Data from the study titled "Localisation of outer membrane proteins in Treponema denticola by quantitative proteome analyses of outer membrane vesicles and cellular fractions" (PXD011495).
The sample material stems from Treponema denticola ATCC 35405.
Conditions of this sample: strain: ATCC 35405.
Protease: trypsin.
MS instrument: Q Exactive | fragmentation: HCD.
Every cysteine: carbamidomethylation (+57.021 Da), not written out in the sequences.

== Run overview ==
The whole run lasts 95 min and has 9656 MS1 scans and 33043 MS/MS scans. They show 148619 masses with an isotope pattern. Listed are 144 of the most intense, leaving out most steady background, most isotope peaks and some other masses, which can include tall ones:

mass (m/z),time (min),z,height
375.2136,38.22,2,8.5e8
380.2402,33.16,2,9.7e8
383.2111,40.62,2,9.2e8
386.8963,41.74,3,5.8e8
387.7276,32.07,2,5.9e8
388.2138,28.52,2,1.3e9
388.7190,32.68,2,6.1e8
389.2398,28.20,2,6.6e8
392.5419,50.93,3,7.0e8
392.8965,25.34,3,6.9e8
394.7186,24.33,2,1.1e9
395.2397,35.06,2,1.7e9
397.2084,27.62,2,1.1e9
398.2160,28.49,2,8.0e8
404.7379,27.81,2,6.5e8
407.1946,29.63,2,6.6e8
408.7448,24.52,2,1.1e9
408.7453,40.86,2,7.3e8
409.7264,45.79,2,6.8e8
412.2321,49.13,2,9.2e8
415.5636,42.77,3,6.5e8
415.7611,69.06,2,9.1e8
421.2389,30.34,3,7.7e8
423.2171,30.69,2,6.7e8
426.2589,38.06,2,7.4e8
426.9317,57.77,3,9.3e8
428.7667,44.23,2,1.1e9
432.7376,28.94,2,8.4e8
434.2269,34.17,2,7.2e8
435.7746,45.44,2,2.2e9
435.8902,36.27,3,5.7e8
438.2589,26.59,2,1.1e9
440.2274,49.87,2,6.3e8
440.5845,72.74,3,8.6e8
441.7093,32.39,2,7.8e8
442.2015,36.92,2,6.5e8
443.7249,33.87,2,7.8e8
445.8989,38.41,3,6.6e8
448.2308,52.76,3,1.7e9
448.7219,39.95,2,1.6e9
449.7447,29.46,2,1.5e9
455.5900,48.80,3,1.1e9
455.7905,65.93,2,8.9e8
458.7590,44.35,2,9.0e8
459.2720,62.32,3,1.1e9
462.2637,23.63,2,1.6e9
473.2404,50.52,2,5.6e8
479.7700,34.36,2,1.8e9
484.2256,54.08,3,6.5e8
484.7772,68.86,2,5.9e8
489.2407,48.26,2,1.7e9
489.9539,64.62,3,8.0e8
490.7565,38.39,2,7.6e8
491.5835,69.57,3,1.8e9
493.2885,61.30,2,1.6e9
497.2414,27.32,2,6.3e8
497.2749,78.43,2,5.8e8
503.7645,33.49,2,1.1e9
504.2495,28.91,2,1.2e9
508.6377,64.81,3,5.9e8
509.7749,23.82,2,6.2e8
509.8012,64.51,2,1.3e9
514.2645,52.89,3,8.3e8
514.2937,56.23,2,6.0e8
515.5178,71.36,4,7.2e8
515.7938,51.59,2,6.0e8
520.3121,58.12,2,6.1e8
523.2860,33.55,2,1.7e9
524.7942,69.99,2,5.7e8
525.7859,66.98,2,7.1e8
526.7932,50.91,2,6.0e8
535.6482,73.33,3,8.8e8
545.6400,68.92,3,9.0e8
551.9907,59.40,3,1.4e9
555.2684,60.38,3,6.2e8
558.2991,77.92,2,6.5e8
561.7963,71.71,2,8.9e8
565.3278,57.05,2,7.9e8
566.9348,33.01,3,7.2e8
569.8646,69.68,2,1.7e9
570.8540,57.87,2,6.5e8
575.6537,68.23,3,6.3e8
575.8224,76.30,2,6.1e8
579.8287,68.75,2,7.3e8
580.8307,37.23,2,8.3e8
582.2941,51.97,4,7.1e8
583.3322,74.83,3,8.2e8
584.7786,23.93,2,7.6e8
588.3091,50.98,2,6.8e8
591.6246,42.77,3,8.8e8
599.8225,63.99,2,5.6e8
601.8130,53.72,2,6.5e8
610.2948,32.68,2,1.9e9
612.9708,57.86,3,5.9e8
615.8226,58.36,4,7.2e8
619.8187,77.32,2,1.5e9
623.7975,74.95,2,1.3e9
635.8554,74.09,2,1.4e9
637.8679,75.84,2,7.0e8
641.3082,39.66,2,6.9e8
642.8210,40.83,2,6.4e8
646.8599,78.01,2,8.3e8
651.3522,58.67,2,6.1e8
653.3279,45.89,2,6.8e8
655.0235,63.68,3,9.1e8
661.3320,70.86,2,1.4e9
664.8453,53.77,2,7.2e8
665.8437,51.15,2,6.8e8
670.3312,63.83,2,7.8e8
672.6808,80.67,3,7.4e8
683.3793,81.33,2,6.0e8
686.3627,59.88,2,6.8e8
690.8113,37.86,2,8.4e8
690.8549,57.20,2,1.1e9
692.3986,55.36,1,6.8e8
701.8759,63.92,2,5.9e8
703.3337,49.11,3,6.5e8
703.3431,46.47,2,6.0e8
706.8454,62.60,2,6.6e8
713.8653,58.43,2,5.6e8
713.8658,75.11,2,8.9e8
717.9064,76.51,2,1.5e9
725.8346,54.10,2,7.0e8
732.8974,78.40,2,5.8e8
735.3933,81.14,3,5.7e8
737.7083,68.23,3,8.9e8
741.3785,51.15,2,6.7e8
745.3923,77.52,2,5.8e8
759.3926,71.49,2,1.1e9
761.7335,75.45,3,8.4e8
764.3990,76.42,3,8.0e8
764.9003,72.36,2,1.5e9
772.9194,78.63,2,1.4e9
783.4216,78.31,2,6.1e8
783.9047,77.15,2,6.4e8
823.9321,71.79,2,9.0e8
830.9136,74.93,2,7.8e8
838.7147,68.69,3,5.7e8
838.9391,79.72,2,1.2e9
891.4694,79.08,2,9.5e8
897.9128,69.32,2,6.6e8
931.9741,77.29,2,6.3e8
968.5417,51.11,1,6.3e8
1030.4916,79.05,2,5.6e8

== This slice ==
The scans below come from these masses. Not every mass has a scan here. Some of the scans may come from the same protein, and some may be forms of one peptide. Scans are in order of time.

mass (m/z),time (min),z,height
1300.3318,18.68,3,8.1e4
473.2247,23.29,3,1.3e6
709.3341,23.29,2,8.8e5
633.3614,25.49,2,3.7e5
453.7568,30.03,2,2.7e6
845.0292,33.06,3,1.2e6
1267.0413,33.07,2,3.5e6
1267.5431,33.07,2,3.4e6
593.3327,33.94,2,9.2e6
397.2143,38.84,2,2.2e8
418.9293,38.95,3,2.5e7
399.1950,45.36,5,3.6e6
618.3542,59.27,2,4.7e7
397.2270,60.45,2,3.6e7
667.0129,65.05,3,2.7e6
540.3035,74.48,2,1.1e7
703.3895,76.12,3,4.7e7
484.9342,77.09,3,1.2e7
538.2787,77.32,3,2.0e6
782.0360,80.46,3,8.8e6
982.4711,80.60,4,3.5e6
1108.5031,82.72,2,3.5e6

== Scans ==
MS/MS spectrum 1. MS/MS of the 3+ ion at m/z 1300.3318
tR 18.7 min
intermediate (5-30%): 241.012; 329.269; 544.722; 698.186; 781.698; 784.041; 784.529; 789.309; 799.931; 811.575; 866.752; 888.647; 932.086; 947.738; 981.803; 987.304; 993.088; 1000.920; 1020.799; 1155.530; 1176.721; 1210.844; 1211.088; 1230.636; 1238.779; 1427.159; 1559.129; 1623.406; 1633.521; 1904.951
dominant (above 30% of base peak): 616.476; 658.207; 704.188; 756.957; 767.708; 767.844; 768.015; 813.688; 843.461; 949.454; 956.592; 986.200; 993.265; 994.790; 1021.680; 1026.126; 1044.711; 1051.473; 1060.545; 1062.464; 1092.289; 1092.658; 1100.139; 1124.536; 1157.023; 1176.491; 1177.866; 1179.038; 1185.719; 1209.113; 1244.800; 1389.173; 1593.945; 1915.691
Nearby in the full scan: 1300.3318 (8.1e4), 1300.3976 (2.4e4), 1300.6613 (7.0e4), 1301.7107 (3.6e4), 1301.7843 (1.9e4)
Sequence: none found

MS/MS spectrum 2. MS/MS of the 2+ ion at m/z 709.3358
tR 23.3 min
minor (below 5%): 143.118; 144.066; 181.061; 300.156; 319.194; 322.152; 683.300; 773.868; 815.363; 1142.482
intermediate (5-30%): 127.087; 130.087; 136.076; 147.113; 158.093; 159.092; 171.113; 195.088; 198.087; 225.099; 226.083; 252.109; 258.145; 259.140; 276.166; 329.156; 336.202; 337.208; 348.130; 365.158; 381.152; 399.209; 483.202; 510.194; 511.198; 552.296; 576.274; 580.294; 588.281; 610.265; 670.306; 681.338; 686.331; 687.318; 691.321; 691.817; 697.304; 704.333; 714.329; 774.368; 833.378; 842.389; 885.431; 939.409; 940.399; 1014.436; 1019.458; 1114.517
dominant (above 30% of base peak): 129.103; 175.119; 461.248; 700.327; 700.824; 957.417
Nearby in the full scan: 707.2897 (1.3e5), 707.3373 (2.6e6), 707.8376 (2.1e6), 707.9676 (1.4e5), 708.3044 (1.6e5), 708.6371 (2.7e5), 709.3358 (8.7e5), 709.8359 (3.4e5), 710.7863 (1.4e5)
Sequence: QNRWEQDGQTR
Posterior probability: 0.99
Assigned peaks:
158.093: y1-NH3
159.092: immonium W
175.119: y1
225.099: b2-H2O
226.083: b2-NH3
259.140: y2-NH3
276.166: y2
399.209: b3
461.248: y4
576.274: y5
588.281: y9²⁺
686.331: y6-H2O
697.304: b5-NH3
700.327: precursor-H2O²⁺
700.824: precursor-NH3²⁺
704.333: y6
714.329: b5
815.363: y7-H2O
833.378: y7
842.389: b6
939.409: b7-H2O
940.399: b7-NH3
957.417: b7
1014.436: b8
1019.458: y8
1142.482: b9

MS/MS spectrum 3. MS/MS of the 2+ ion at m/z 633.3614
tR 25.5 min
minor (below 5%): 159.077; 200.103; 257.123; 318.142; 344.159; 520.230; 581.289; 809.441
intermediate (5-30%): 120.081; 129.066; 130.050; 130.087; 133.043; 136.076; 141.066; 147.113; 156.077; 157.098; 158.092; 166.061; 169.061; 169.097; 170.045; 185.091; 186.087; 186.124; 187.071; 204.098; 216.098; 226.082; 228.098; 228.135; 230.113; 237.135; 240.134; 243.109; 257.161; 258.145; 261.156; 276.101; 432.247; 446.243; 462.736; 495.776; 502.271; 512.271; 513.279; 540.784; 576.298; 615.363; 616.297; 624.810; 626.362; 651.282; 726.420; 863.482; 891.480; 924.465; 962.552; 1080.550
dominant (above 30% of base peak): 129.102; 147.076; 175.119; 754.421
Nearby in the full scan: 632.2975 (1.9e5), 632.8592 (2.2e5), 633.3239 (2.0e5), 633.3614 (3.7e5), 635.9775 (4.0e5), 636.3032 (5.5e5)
Sequence: RDIQIQHVQK with an M+1 precursor
Posterior probability: 0.99
Assigned peaks:
129.102: y1-H2O
130.087: y1-NH3
147.113: y1
257.161: y2-H2O
258.145: y2-NH3
446.243: b7²⁺
495.776: b8²⁺
513.279: b4
626.362: b5
754.421: b6
863.482: a7
891.480: b7

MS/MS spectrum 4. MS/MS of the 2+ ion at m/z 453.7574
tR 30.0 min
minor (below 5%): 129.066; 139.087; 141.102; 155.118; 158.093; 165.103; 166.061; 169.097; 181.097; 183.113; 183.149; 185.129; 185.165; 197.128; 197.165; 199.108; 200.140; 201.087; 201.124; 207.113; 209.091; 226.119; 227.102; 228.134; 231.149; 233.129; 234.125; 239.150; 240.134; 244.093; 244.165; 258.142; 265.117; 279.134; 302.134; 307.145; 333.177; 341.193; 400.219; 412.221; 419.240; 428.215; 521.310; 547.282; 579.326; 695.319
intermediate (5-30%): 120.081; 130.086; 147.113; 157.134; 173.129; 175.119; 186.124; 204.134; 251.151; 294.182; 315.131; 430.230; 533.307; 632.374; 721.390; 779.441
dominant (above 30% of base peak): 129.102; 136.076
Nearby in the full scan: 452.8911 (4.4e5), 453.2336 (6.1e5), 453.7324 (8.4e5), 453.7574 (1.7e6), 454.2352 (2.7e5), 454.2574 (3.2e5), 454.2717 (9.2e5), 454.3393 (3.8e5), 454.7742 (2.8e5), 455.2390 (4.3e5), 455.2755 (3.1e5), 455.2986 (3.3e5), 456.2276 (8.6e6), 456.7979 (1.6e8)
Sequence: GKAENLFK
Posterior probability: 0.98
Assigned peaks:
120.081: immonium F
129.102: y1-H2O
130.086: y1-NH3
147.113: y1
169.097: b2-NH3
186.124: b2
239.150: b3-H2O
240.134: b3-NH3
294.182: y2
315.131: AEN internal
428.215: AENL internal
521.310: y4
721.390: y6

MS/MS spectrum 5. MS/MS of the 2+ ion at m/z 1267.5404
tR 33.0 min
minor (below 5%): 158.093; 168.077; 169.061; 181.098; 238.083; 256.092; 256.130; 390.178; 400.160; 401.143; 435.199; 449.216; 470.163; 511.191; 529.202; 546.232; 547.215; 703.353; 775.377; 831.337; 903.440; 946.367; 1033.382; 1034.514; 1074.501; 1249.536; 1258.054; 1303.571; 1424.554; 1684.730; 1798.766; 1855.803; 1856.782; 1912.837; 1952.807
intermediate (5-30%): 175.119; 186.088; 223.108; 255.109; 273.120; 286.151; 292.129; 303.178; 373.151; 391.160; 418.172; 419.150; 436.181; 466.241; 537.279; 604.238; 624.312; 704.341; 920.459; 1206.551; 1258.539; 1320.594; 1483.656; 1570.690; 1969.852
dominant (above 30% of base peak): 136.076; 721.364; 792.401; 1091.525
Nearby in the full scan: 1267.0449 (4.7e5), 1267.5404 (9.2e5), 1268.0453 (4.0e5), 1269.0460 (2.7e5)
Sequence: QGSYQGGGNNSYNDGNQAPSAYQR with an M+1 precursor
Posterior probability: 0.99
Assigned peaks:
136.076: immonium Y
158.093: a2
168.077: b2-H2O
169.061: b2-NH3
175.119: y1
186.088: b2
255.109: b3-H2O
256.092: b3-NH3
256.130: APS internal
273.120: b3
286.151: y2-NH3
292.129: YQ internal
303.178: y2
401.143: NDGN internal
418.172: b4-H2O
436.181: b4
449.216: y3-NH3
466.241: y3
537.279: y4
546.232: b5-H2O
547.215: b5-NH3
604.238: b6-NH3
624.312: y5
703.353: y6-H2O
704.341: y6-NH3
721.364: y6
775.377: y7-NH3
792.401: y7
831.337: b9-H2O
903.440: y8-NH3
920.459: y8
946.367: b10-NH3
1074.501: y10-NH3
1091.525: y10
1206.551: y11
1258.539: precursor-NH3²⁺
1303.571: y12-NH3
1320.594: y12
1424.554: b14-H2O
1483.656: y13
1570.690: y14
1684.730: y15
1798.766: y16
1855.803: y17
1952.807: y19-NH3
1969.852: y19

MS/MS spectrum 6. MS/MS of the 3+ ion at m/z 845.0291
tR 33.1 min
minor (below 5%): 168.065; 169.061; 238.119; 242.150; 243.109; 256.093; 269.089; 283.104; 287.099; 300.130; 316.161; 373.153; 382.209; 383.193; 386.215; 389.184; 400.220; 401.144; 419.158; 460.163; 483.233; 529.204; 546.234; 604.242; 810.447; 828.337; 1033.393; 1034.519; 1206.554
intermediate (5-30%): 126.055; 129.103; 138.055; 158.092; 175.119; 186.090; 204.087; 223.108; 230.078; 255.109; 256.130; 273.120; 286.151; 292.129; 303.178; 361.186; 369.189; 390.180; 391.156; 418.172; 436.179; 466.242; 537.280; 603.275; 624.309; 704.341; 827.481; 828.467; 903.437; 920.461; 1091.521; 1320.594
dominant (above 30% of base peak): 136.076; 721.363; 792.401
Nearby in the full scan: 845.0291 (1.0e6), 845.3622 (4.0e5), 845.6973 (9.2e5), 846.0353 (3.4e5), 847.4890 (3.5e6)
Sequence: QGSYQGGGNNSYNDGNQAPSAYQR
Posterior probability: 0.99
Assigned peaks:
136.076: immonium Y
158.092: a2
169.061: b2-NH3
175.119: y1
186.090: b2
230.078: ND internal
238.119: APS-H2O internal
243.109: NQ internal
255.109: b3-H2O
256.093: b3-NH3
256.130: APS internal
273.120: b3
286.151: y2-NH3
287.099: NDG internal
292.129: YQ internal
300.130: GNQ internal
303.178: y2
361.186: y6²⁺
401.144: NDGN internal
418.172: b4-H2O
419.158: b4-NH3
466.242: y3
537.280: y4
546.234: b5-H2O
604.242: b6-NH3
624.309: y5
704.341: y6-NH3
721.363: y6
792.401: y7
903.437: y8-NH3
920.461: y8
1033.393: b11-NH3
1091.521: y10
1206.554: y11
1320.594: y12

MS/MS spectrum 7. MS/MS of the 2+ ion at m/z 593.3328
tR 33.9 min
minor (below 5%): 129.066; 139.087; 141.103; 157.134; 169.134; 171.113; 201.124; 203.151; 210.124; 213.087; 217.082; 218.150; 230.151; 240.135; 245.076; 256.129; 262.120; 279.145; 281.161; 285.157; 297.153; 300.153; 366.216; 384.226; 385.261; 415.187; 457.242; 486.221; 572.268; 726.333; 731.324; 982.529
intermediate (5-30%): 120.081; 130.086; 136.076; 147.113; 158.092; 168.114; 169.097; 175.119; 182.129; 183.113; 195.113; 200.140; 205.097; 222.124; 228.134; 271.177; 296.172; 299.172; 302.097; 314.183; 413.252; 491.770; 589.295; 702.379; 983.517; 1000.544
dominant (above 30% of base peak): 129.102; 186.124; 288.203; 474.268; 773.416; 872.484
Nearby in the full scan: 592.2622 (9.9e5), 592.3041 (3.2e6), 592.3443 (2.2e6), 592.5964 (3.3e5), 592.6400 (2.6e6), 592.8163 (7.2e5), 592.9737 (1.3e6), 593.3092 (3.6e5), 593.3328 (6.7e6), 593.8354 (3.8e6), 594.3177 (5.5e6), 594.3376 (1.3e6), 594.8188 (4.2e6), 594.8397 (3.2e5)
Sequence: GKQVAIDGELR
Posterior probability: 0.99
Assigned peaks:
158.092: y1-NH3
168.114: b2-H2O
169.097: b2-NH3
171.113: VA internal
175.119: y1
186.124: b2
200.140: QV-CO internal
228.134: QV internal
271.177: y2-NH3
288.203: y2
296.172: b3-H2O
297.153: b3-NH3
299.172: QVA internal
302.097: DGE internal
314.183: b3
413.252: b4
457.242: y4-NH3
474.268: y4
491.770: y9-H2O²⁺
572.268: y5-NH3
589.295: y5
702.379: y6
773.416: y7
872.484: y8
982.529: y9-H2O
983.517: y9-NH3
1000.544: y9

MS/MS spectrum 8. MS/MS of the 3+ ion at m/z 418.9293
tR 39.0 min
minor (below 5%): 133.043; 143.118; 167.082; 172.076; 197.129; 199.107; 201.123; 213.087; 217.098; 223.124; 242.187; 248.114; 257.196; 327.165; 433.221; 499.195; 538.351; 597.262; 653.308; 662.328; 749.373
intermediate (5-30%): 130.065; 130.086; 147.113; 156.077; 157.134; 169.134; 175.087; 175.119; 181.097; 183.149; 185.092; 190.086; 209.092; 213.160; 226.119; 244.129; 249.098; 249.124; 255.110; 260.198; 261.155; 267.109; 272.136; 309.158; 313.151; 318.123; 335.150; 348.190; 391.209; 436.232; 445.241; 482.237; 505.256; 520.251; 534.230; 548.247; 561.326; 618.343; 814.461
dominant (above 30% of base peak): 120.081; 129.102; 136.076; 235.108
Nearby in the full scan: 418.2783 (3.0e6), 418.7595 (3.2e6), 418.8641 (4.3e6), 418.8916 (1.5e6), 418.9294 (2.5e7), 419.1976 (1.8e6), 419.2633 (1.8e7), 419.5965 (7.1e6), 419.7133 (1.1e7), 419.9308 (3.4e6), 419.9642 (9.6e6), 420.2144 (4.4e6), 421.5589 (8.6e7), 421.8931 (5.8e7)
Sequence: ALKKPVLGICR
Posterior probability: 0.85
Not ruled out: something else - 0.15
Assigned peaks:
133.043: immonium C(cam)
157.134: a2
175.119: y1
318.123: y2-NH3
335.150: y2
505.256: y4
618.343: y5
814.461: y7

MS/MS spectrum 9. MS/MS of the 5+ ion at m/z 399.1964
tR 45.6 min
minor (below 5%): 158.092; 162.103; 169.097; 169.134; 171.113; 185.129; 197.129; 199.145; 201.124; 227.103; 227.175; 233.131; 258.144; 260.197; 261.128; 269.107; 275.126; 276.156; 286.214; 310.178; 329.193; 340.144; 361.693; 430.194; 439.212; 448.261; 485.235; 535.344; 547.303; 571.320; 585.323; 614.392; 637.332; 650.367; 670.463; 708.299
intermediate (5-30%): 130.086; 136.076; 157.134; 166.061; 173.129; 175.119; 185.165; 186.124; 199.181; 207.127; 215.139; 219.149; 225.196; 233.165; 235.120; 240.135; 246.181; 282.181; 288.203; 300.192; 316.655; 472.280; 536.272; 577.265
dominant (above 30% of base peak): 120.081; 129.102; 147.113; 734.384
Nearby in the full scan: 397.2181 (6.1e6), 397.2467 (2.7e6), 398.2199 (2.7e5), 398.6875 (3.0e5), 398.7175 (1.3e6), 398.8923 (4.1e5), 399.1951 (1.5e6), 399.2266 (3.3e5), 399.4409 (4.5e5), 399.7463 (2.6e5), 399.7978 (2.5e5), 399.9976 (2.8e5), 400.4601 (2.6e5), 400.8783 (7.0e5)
Sequence: VFGKEDMVNSYHHMAVK
Posterior probability: 0.70
Not ruled out: something else - 0.30
Assigned peaks:
120.081: immonium F
129.102: y1-H2O
130.086: y1-NH3
136.076: immonium Y
147.113: y1
219.149: a2
246.181: y2
300.192: y3-NH3
340.144: HMA internal
361.693: y6²⁺
430.194: GKED internal
439.212: HMAV internal
448.261: y4
585.323: y5

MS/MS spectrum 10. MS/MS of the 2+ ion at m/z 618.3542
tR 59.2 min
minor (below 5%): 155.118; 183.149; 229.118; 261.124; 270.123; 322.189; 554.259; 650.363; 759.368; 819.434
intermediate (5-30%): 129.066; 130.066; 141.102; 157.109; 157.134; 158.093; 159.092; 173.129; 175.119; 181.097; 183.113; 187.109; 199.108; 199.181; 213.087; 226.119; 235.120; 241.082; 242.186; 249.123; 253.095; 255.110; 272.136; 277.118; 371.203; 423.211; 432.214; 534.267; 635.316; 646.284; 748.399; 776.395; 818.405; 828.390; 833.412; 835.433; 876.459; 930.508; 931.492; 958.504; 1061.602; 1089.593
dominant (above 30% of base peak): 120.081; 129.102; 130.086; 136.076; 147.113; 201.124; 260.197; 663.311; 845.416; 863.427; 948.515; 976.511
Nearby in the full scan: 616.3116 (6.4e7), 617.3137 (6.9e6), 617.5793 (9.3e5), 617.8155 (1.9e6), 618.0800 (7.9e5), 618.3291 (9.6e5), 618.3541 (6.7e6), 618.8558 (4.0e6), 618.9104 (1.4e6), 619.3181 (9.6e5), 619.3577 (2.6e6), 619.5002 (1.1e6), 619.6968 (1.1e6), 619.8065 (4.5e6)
Sequence: RDVYELSLIK
Posterior probability: 0.99
Assigned peaks:
129.102: y1-H2O
130.086: y1-NH3
136.076: immonium Y
147.113: y1
173.129: LS-CO internal
183.113: LS-H2O internal
201.124: LS internal
242.186: y2-H2O
255.110: b2-NH3
260.197: y2
272.136: b2
371.203: b3
423.211: b7-H2O²⁺
432.214: b7²⁺
534.267: b4
635.316: a5
646.284: b5-NH3
663.311: b5
748.399: a6
759.368: b6-NH3
776.395: b6
835.433: a7
845.416: b7-H2O
863.427: b7
948.515: a8
958.504: b8-H2O
976.511: b8
1061.602: a9
1089.593: b9

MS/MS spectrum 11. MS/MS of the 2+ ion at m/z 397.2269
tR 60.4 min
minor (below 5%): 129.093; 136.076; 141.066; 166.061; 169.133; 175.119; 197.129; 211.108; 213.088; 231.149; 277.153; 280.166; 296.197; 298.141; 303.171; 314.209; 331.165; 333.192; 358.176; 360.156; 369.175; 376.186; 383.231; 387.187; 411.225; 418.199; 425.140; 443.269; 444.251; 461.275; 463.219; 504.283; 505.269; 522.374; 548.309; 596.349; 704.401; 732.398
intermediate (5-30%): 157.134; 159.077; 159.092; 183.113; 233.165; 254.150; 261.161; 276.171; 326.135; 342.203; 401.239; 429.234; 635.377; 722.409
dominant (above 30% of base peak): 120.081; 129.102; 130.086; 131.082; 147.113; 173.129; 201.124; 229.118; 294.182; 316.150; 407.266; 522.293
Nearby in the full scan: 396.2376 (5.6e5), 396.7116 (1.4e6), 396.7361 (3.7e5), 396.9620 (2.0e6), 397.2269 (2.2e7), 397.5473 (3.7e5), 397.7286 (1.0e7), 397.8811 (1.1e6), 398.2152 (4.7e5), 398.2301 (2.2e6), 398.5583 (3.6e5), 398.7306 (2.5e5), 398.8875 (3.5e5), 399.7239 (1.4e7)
Sequence: ASLDLFK
Posterior probability: 0.99
Assigned peaks:
120.081: immonium F
129.102: y1-H2O
130.086: y1-NH3
131.082: a2
141.066: b2-H2O
147.113: y1
159.077: b2
173.129: SL-CO internal
183.113: SL-H2O internal
201.124: SL internal
229.118: LD internal
233.165: LF-CO internal
254.150: b3-H2O
261.161: LF internal
276.171: y2-H2O
277.153: y2-NH3
294.182: y2
298.141: SLD-H2O internal
316.150: SLD internal
342.203: LDL internal
369.175: b4-H2O
376.186: DLF internal
387.187: b4
407.266: y3
429.234: SLDL internal
504.283: y4-H2O
505.269: y4-NH3
522.293: y4
635.377: y5
704.401: y6-H2O
722.409: y6

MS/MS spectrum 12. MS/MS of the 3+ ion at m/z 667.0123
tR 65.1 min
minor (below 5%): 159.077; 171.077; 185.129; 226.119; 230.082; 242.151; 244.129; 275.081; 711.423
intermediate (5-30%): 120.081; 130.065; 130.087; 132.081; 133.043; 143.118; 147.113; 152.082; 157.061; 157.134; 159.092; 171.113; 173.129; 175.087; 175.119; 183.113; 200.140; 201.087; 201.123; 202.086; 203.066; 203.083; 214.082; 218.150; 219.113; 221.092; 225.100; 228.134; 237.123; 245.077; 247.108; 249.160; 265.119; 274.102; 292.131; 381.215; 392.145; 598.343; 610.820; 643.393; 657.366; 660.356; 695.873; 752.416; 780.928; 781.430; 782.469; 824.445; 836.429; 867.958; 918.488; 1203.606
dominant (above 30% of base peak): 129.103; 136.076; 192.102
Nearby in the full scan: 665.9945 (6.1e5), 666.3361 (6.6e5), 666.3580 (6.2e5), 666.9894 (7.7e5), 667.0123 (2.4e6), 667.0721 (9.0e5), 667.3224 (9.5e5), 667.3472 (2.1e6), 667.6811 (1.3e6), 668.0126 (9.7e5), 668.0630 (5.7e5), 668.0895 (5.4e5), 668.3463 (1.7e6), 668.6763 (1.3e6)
Sequence: YTSSGIAVCNFAIAVNRR
Posterior probability: 0.99
Assigned peaks:
120.081: immonium F
133.043: immonium C(cam)
136.076: immonium Y
143.118: GI-CO internal
157.134: IA-CO internal
171.113: GI internal
175.119: y1
185.129: IA internal
219.113: FA internal
237.123: a2
242.151: GIA internal
247.108: b2-H2O
265.119: b2
275.081: CN internal
598.343: y5-NH3
610.820: y10²⁺
660.356: y11²⁺
695.873: y12²⁺
711.423: y6-NH3
752.416: y13²⁺
780.928: y14²⁺
781.430: y14²⁺+i
782.469: y7-NH3
824.445: y15²⁺
867.958: y16²⁺
918.488: y17²⁺
1203.606: y10-NH3

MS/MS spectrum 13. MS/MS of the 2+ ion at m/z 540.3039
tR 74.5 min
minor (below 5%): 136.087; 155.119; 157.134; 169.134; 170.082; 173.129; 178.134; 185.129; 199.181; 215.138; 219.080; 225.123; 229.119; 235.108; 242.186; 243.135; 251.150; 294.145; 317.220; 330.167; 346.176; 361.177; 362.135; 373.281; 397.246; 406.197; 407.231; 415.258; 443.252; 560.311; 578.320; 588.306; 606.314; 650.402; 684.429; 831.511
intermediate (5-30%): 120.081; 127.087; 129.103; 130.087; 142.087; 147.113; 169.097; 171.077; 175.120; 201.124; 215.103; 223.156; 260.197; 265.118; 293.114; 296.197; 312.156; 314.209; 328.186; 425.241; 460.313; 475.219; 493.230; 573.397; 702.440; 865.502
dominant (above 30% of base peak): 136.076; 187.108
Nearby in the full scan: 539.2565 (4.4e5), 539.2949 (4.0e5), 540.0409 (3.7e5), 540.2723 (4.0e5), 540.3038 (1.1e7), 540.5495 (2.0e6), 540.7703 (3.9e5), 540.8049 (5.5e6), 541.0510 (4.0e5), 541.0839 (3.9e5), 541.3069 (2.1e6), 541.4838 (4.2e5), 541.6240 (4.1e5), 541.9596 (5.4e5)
Compared with scan 10, the neutral mass is about 156.10 Da lighter. The peaks in common include that scan's y1 and y2. Moved by the same mass: scan 10's b3 to 215.103 (b2 here).
Sequence: DVYELSLIK
Posterior probability: 0.99
Assigned peaks:
129.103: y1-H2O
130.087: y1-NH3
136.076: immonium Y
147.113: y1
173.129: LS-CO internal
187.108: a2
201.124: LS internal
215.103: b2
215.138: EL-CO internal
225.123: EL-H2O internal
242.186: y2-H2O
243.135: EL internal
260.197: y2
265.118: YE-CO internal
293.114: YE internal
296.197: LSL-H2O internal
312.156: ELS-H2O internal
314.209: LSL internal
330.167: ELS internal
373.281: y3
406.197: YEL internal
443.252: ELSL internal
460.313: y4
493.230: YELS internal
573.397: y5
684.429: y6-H2O
702.440: y6
865.502: y7

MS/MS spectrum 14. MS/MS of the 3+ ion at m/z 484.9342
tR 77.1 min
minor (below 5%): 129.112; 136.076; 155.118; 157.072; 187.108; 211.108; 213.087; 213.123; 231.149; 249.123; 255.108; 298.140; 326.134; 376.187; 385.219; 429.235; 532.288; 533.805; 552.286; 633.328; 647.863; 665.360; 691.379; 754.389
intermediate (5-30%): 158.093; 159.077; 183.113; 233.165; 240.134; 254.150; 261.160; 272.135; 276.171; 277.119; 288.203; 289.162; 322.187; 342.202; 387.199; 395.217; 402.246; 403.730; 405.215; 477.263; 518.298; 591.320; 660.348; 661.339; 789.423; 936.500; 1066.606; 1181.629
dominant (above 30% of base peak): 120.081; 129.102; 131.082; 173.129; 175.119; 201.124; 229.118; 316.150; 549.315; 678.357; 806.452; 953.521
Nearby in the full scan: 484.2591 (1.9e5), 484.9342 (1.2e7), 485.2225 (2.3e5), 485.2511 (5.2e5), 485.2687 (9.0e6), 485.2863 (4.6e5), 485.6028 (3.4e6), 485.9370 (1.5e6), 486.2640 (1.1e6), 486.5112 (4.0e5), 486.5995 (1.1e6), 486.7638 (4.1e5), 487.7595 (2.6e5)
Against scan 11, the neutral mass is about 659.34 Da heavier. Shared peaks include scan 11's b2. Moved by the same mass: that scan's y1 to 806.452 (y6 here), y2 to 953.521 (y7 here), y3 to 1066.606 (y8 here), y4 to 1181.629 (y9 here).
Sequence: ASLDLFKEFINR
Posterior probability: 0.99
Assigned peaks:
120.081: immonium F
129.112: immonium R
131.082: a2
158.093: y1-NH3
159.077: b2
173.129: SL-CO internal
175.119: y1
183.113: SL-H2O internal
201.124: SL internal
229.118: LD internal
233.165: LF-CO internal
249.123: EF-CO internal
254.150: b3-H2O
261.160: LF internal
272.135: y2-NH3
276.171: FK internal
277.119: EF internal
289.162: y2
298.140: SLD-H2O internal
316.150: SLD internal
342.202: LDL internal
376.187: DLF internal
385.219: y3-NH3
395.217: y6-NH3²⁺
402.246: y3
403.730: y6²⁺
405.215: FKE internal
429.235: SLDL internal
477.263: y7²⁺
518.298: LFKE internal
532.288: y4-NH3
533.805: y8²⁺
549.315: y4
552.286: FKEF internal
591.320: y9²⁺
647.863: y10²⁺
660.348: y5-H2O
678.357: y5
691.379: y11²⁺
789.423: y6-NH3
806.452: y6
936.500: y7-NH3
953.521: y7
1066.606: y8
1181.629: y9

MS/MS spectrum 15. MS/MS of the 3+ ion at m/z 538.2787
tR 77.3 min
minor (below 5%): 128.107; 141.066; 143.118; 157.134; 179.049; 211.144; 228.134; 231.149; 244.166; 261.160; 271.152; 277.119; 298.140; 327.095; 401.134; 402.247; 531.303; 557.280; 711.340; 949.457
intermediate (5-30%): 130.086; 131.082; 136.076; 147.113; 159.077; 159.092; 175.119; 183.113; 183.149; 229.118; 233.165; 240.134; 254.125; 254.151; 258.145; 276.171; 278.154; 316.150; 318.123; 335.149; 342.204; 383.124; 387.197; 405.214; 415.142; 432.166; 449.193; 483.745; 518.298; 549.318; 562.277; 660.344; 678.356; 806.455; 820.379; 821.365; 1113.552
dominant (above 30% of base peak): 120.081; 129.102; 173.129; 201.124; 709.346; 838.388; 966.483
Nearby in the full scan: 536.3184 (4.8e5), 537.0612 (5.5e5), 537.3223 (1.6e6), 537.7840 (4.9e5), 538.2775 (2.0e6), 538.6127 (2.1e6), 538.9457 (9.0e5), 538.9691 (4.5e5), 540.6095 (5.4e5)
Against scan 14, this peptide measures about 160.03 Da heavier. Shared peaks include that scan's b2. Shifted by that mass: scan 14's y1 to 335.149 (y2 here), y2 to 449.193 (y3 here), y3 to 562.277 (y4 here), y4 to 709.346 (y5 here), y5 to 838.388 (y6 here).
Sequence: ASLDLFKEFINRC
Posterior probability: 0.99
Assigned peaks:
120.081: immonium F
131.082: a2
141.066: b2-H2O
159.077: b2
173.129: SL-CO internal
179.049: y1
183.113: SL-H2O internal
201.124: SL internal
228.134: IN internal
229.118: LD internal
233.165: LF-CO internal
240.134: KE-H2O internal
244.166: a3
254.151: b3-H2O
258.145: KE internal
261.160: LF internal
271.152: NR internal
276.171: FK internal
277.119: EF internal
298.140: SLD-H2O internal
316.150: SLD internal
318.123: y2-NH3
335.149: y2
342.204: LDL internal
405.214: FKE internal
432.166: y3-NH3
449.193: y3
483.745: y7²⁺
518.298: LFKE internal
531.303: FINR internal
557.280: y8²⁺
562.277: y4
709.346: y5
820.379: y6-H2O
821.365: y6-NH3
838.388: y6
949.457: y7-NH3
966.483: y7
1113.552: y8

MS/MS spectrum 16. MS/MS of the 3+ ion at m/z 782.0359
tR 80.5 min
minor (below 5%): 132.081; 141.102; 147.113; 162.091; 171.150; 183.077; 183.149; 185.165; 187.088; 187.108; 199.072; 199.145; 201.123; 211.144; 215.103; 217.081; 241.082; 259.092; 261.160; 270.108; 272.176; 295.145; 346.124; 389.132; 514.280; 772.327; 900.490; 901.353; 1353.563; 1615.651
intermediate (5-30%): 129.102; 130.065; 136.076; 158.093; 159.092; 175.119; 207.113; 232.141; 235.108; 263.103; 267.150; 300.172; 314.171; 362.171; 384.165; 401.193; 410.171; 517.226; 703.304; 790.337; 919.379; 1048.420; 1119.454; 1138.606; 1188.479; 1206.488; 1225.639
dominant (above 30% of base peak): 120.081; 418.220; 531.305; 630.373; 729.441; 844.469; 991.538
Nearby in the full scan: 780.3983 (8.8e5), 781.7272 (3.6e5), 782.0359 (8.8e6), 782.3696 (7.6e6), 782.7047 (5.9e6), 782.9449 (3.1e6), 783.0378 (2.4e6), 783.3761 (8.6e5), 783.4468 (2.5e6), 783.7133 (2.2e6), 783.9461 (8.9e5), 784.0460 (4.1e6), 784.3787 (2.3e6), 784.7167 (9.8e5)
Sequence: KTGDDWSEEASFFDVVLWGR
Posterior probability: 0.99
Assigned peaks:
120.081: immonium F
158.093: y1-NH3
159.092: immonium W
171.150: VV-CO internal
175.119: y1
187.108: DV-CO internal
199.072: SE-H2O internal
199.145: VV internal
207.113: SF-CO internal
215.103: DV internal
217.081: SE internal
232.141: y2
235.108: SF internal
241.082: EE-H2O internal
259.092: EE internal
263.103: FD internal
267.150: FF-CO internal
272.176: LW-CO internal
295.145: FF internal
300.172: LW internal
314.171: DVV internal
346.124: SEE internal
362.171: FDV internal
389.132: TGDD internal
401.193: y3-NH3
410.171: FFD internal
418.220: y3
514.280: y4-NH3
517.226: b5
531.305: y4
630.373: y5
703.304: b6
729.441: y6
772.327: b7-H2O
790.337: b7
844.469: y7
919.379: b8
991.538: y8
1048.420: b9
1119.454: b10
1138.606: y9
1188.479: b11-H2O
1206.488: b11
1225.639: y10
1353.563: b12
1615.651: b14

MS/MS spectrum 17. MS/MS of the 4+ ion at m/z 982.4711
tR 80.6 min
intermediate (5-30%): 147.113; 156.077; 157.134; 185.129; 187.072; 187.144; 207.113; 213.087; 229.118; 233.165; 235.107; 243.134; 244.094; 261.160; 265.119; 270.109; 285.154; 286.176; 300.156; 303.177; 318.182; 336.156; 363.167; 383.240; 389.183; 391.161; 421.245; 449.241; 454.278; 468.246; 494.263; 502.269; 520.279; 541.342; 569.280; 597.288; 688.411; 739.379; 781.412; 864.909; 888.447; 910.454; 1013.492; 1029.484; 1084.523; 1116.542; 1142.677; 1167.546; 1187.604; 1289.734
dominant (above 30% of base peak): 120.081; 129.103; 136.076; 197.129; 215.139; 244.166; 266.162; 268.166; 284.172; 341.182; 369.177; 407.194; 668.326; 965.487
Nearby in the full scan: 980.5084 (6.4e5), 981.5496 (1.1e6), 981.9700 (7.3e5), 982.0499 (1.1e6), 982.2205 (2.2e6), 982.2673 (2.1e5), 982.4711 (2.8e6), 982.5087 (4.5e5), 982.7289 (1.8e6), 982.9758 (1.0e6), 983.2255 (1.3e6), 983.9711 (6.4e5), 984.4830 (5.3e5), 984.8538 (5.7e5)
Sequence: ITAYAPDGVVEAIEYTGEGFIM(+15.99)GVQFHPEMMAAVHK with an M+2 precursor
Posterior probability: 0.30
Not ruled out: ITAYAPDGVVEAIEYTGEGFIMGVQFHPEM(+15.99)MAAVHK with an M+2 precursor - 0.25; ITAYAPDGVVEAIEYTGEGFIMGVQFHPEMM(+15.99)AAVHK with an M+2 precursor - 0.25; ITAYAPDGVVEAIEYTGEGFIMGVQ(+0.98)FHPEM(+15.99)MAAVHK with an M+1 precursor - 0.10
Assigned peaks (top candidate):
120.081: immonium F
129.103: y1-H2O
136.076: immonium Y
147.113: y1
187.144: a2
197.129: b2-H2O
215.139: b2
244.094: GEG internal
266.162: y2-H2O
268.166: b3-H2O
270.109: PDG internal
284.172: y2
285.154: GVQ internal
286.176: b3
300.156: VEA internal
318.182: GFI internal
336.156: TAY internal
369.177: PDGV internal
383.240: y3
391.161: GEGF internal
407.194: TAYA internal
421.245: a4
449.241: b4
454.278: y4
468.246: PDGVV internal
502.269: b5-H2O
520.279: b5
597.288: PDGVVE internal
864.909: y15²⁺
888.447: b9
1013.492: y9
1187.604: b12

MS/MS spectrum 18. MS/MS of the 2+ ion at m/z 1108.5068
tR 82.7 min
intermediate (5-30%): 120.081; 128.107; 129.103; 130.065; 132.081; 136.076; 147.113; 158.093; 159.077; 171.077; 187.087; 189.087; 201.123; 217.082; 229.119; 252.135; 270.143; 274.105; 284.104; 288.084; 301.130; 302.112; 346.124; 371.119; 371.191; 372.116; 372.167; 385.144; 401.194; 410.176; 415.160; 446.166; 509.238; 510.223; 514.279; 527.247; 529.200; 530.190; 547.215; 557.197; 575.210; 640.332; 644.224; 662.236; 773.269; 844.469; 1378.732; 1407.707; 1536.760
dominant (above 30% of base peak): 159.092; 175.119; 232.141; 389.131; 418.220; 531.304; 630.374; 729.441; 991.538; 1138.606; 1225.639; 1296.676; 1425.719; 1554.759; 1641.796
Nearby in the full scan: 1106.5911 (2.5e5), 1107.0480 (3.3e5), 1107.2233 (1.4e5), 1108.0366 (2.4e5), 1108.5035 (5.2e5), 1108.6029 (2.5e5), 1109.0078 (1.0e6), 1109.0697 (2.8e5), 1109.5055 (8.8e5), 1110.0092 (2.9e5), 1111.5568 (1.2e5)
Compared with scan 16, this peptide measures about 128.09 Da lighter. The peaks in common include scan 16's y3, y4, y5, y6, y7, y8, y9 and y10. Shifted by that mass: that scan's b5 to 389.131 (b4 here), b6 to 575.210 (b5 here), b7 to 662.236 (b6 here).
Sequence: TGDDWSEEASFFDVVLWGR
Posterior probability: 0.99
Assigned peaks:
120.081: immonium F
158.093: y1-NH3
159.077: b2
159.092: immonium W
175.119: y1
189.087: SE-CO internal
217.082: SE internal
232.141: y2
274.105: b3
288.084: GDD internal
302.112: DW internal
346.124: SEE internal
371.119: b4-H2O
389.131: b4
401.194: y3-NH3
418.220: y3
509.238: FFDV internal
514.279: y4-NH3
531.304: y4
547.215: a5
557.197: b5-H2O
575.210: b5
630.374: y5
640.332: y11-NH3²⁺
662.236: b6
729.441: y6
773.269: b7-H2O
844.469: y7
991.538: y8
1138.606: y9
1225.639: y10
1296.676: y11
1407.707: y12-H2O
1425.719: y12
1536.760: y13-H2O
1554.759: y13
1641.796: y14

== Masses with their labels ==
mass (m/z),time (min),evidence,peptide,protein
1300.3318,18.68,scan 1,unknown,-
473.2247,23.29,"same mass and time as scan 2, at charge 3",QNRWEQDGQTR,ssb
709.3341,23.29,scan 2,QNRWEQDGQTR,ssb
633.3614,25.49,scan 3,RDIQIQHVQK with an M+1 precursor,gamma-glutamyl-gamma-aminobutyrate hydrolase (Q73QJ9)
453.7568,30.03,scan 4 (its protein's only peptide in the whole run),GKAENLFK,TDE_2348 (rests on one peptide)
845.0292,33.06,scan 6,QGSYQGGGNNSYNDGNQAPSAYQR,ssb
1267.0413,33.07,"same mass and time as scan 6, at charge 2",QGSYQGGGNNSYNDGNQAPSAYQR,ssb
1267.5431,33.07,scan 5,QGSYQGGGNNSYNDGNQAPSAYQR with an M+1 precursor,ssb
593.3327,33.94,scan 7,GKQVAIDGELR,ssb
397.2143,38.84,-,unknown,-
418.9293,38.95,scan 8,ALKKPVLGICR,gamma-glutamyl-gamma-aminobutyrate hydrolase (Q73QJ9)
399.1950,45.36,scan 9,VFGKEDMVNSYHHMAVK (uncertain),"gamma-glutamyl-gamma-aminobutyrate hydrolase (Q73QJ9), if the peptide is right"
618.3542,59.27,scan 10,RDVYELSLIK,gamma-glutamyl-gamma-aminobutyrate hydrolase (Q73QJ9)
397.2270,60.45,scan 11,ASLDLFK,gamma-glutamyl-gamma-aminobutyrate hydrolase (Q73QJ9)
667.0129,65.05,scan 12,YTSSGIAVCNFAIAVNRR,ssb
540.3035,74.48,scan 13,DVYELSLIK,gamma-glutamyl-gamma-aminobutyrate hydrolase (Q73QJ9)
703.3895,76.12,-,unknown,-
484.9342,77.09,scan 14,ASLDLFKEFINR,gamma-glutamyl-gamma-aminobutyrate hydrolase (Q73QJ9)
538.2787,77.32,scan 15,ASLDLFKEFINRC,gamma-glutamyl-gamma-aminobutyrate hydrolase (Q73QJ9)
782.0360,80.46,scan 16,KTGDDWSEEASFFDVVLWGR,ssb
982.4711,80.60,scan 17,ITAYAPDGVVEAIEYTGEGFIM(+15.99)GVQFHPEMMAAVHK with an M+2 precursor (modification uncertain),gamma-glutamyl-gamma-aminobutyrate hydrolase (Q73QJ9)
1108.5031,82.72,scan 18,TGDDWSEEASFFDVVLWGR,ssb

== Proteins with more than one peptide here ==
- Scans 2, 5, 6, 7, 12, 16 and 18: 6 peptides of Single-stranded DNA-binding protein (ssb, Q73M33). These scans cover residues 21-38, 40-59, 71-92 and 122-145 of its 168 residues.
- Scans 3, 8, 10, 11, 13, 14, 15 and 17: 8 peptides of gamma-glutamyl-gamma-aminobutyrate hydrolase (TDE_0444, Q73QJ9). These scans cover residues 94-103, 107-117, 139-148 and 193-241 of its 241 residues. Scan 9 may belong here too.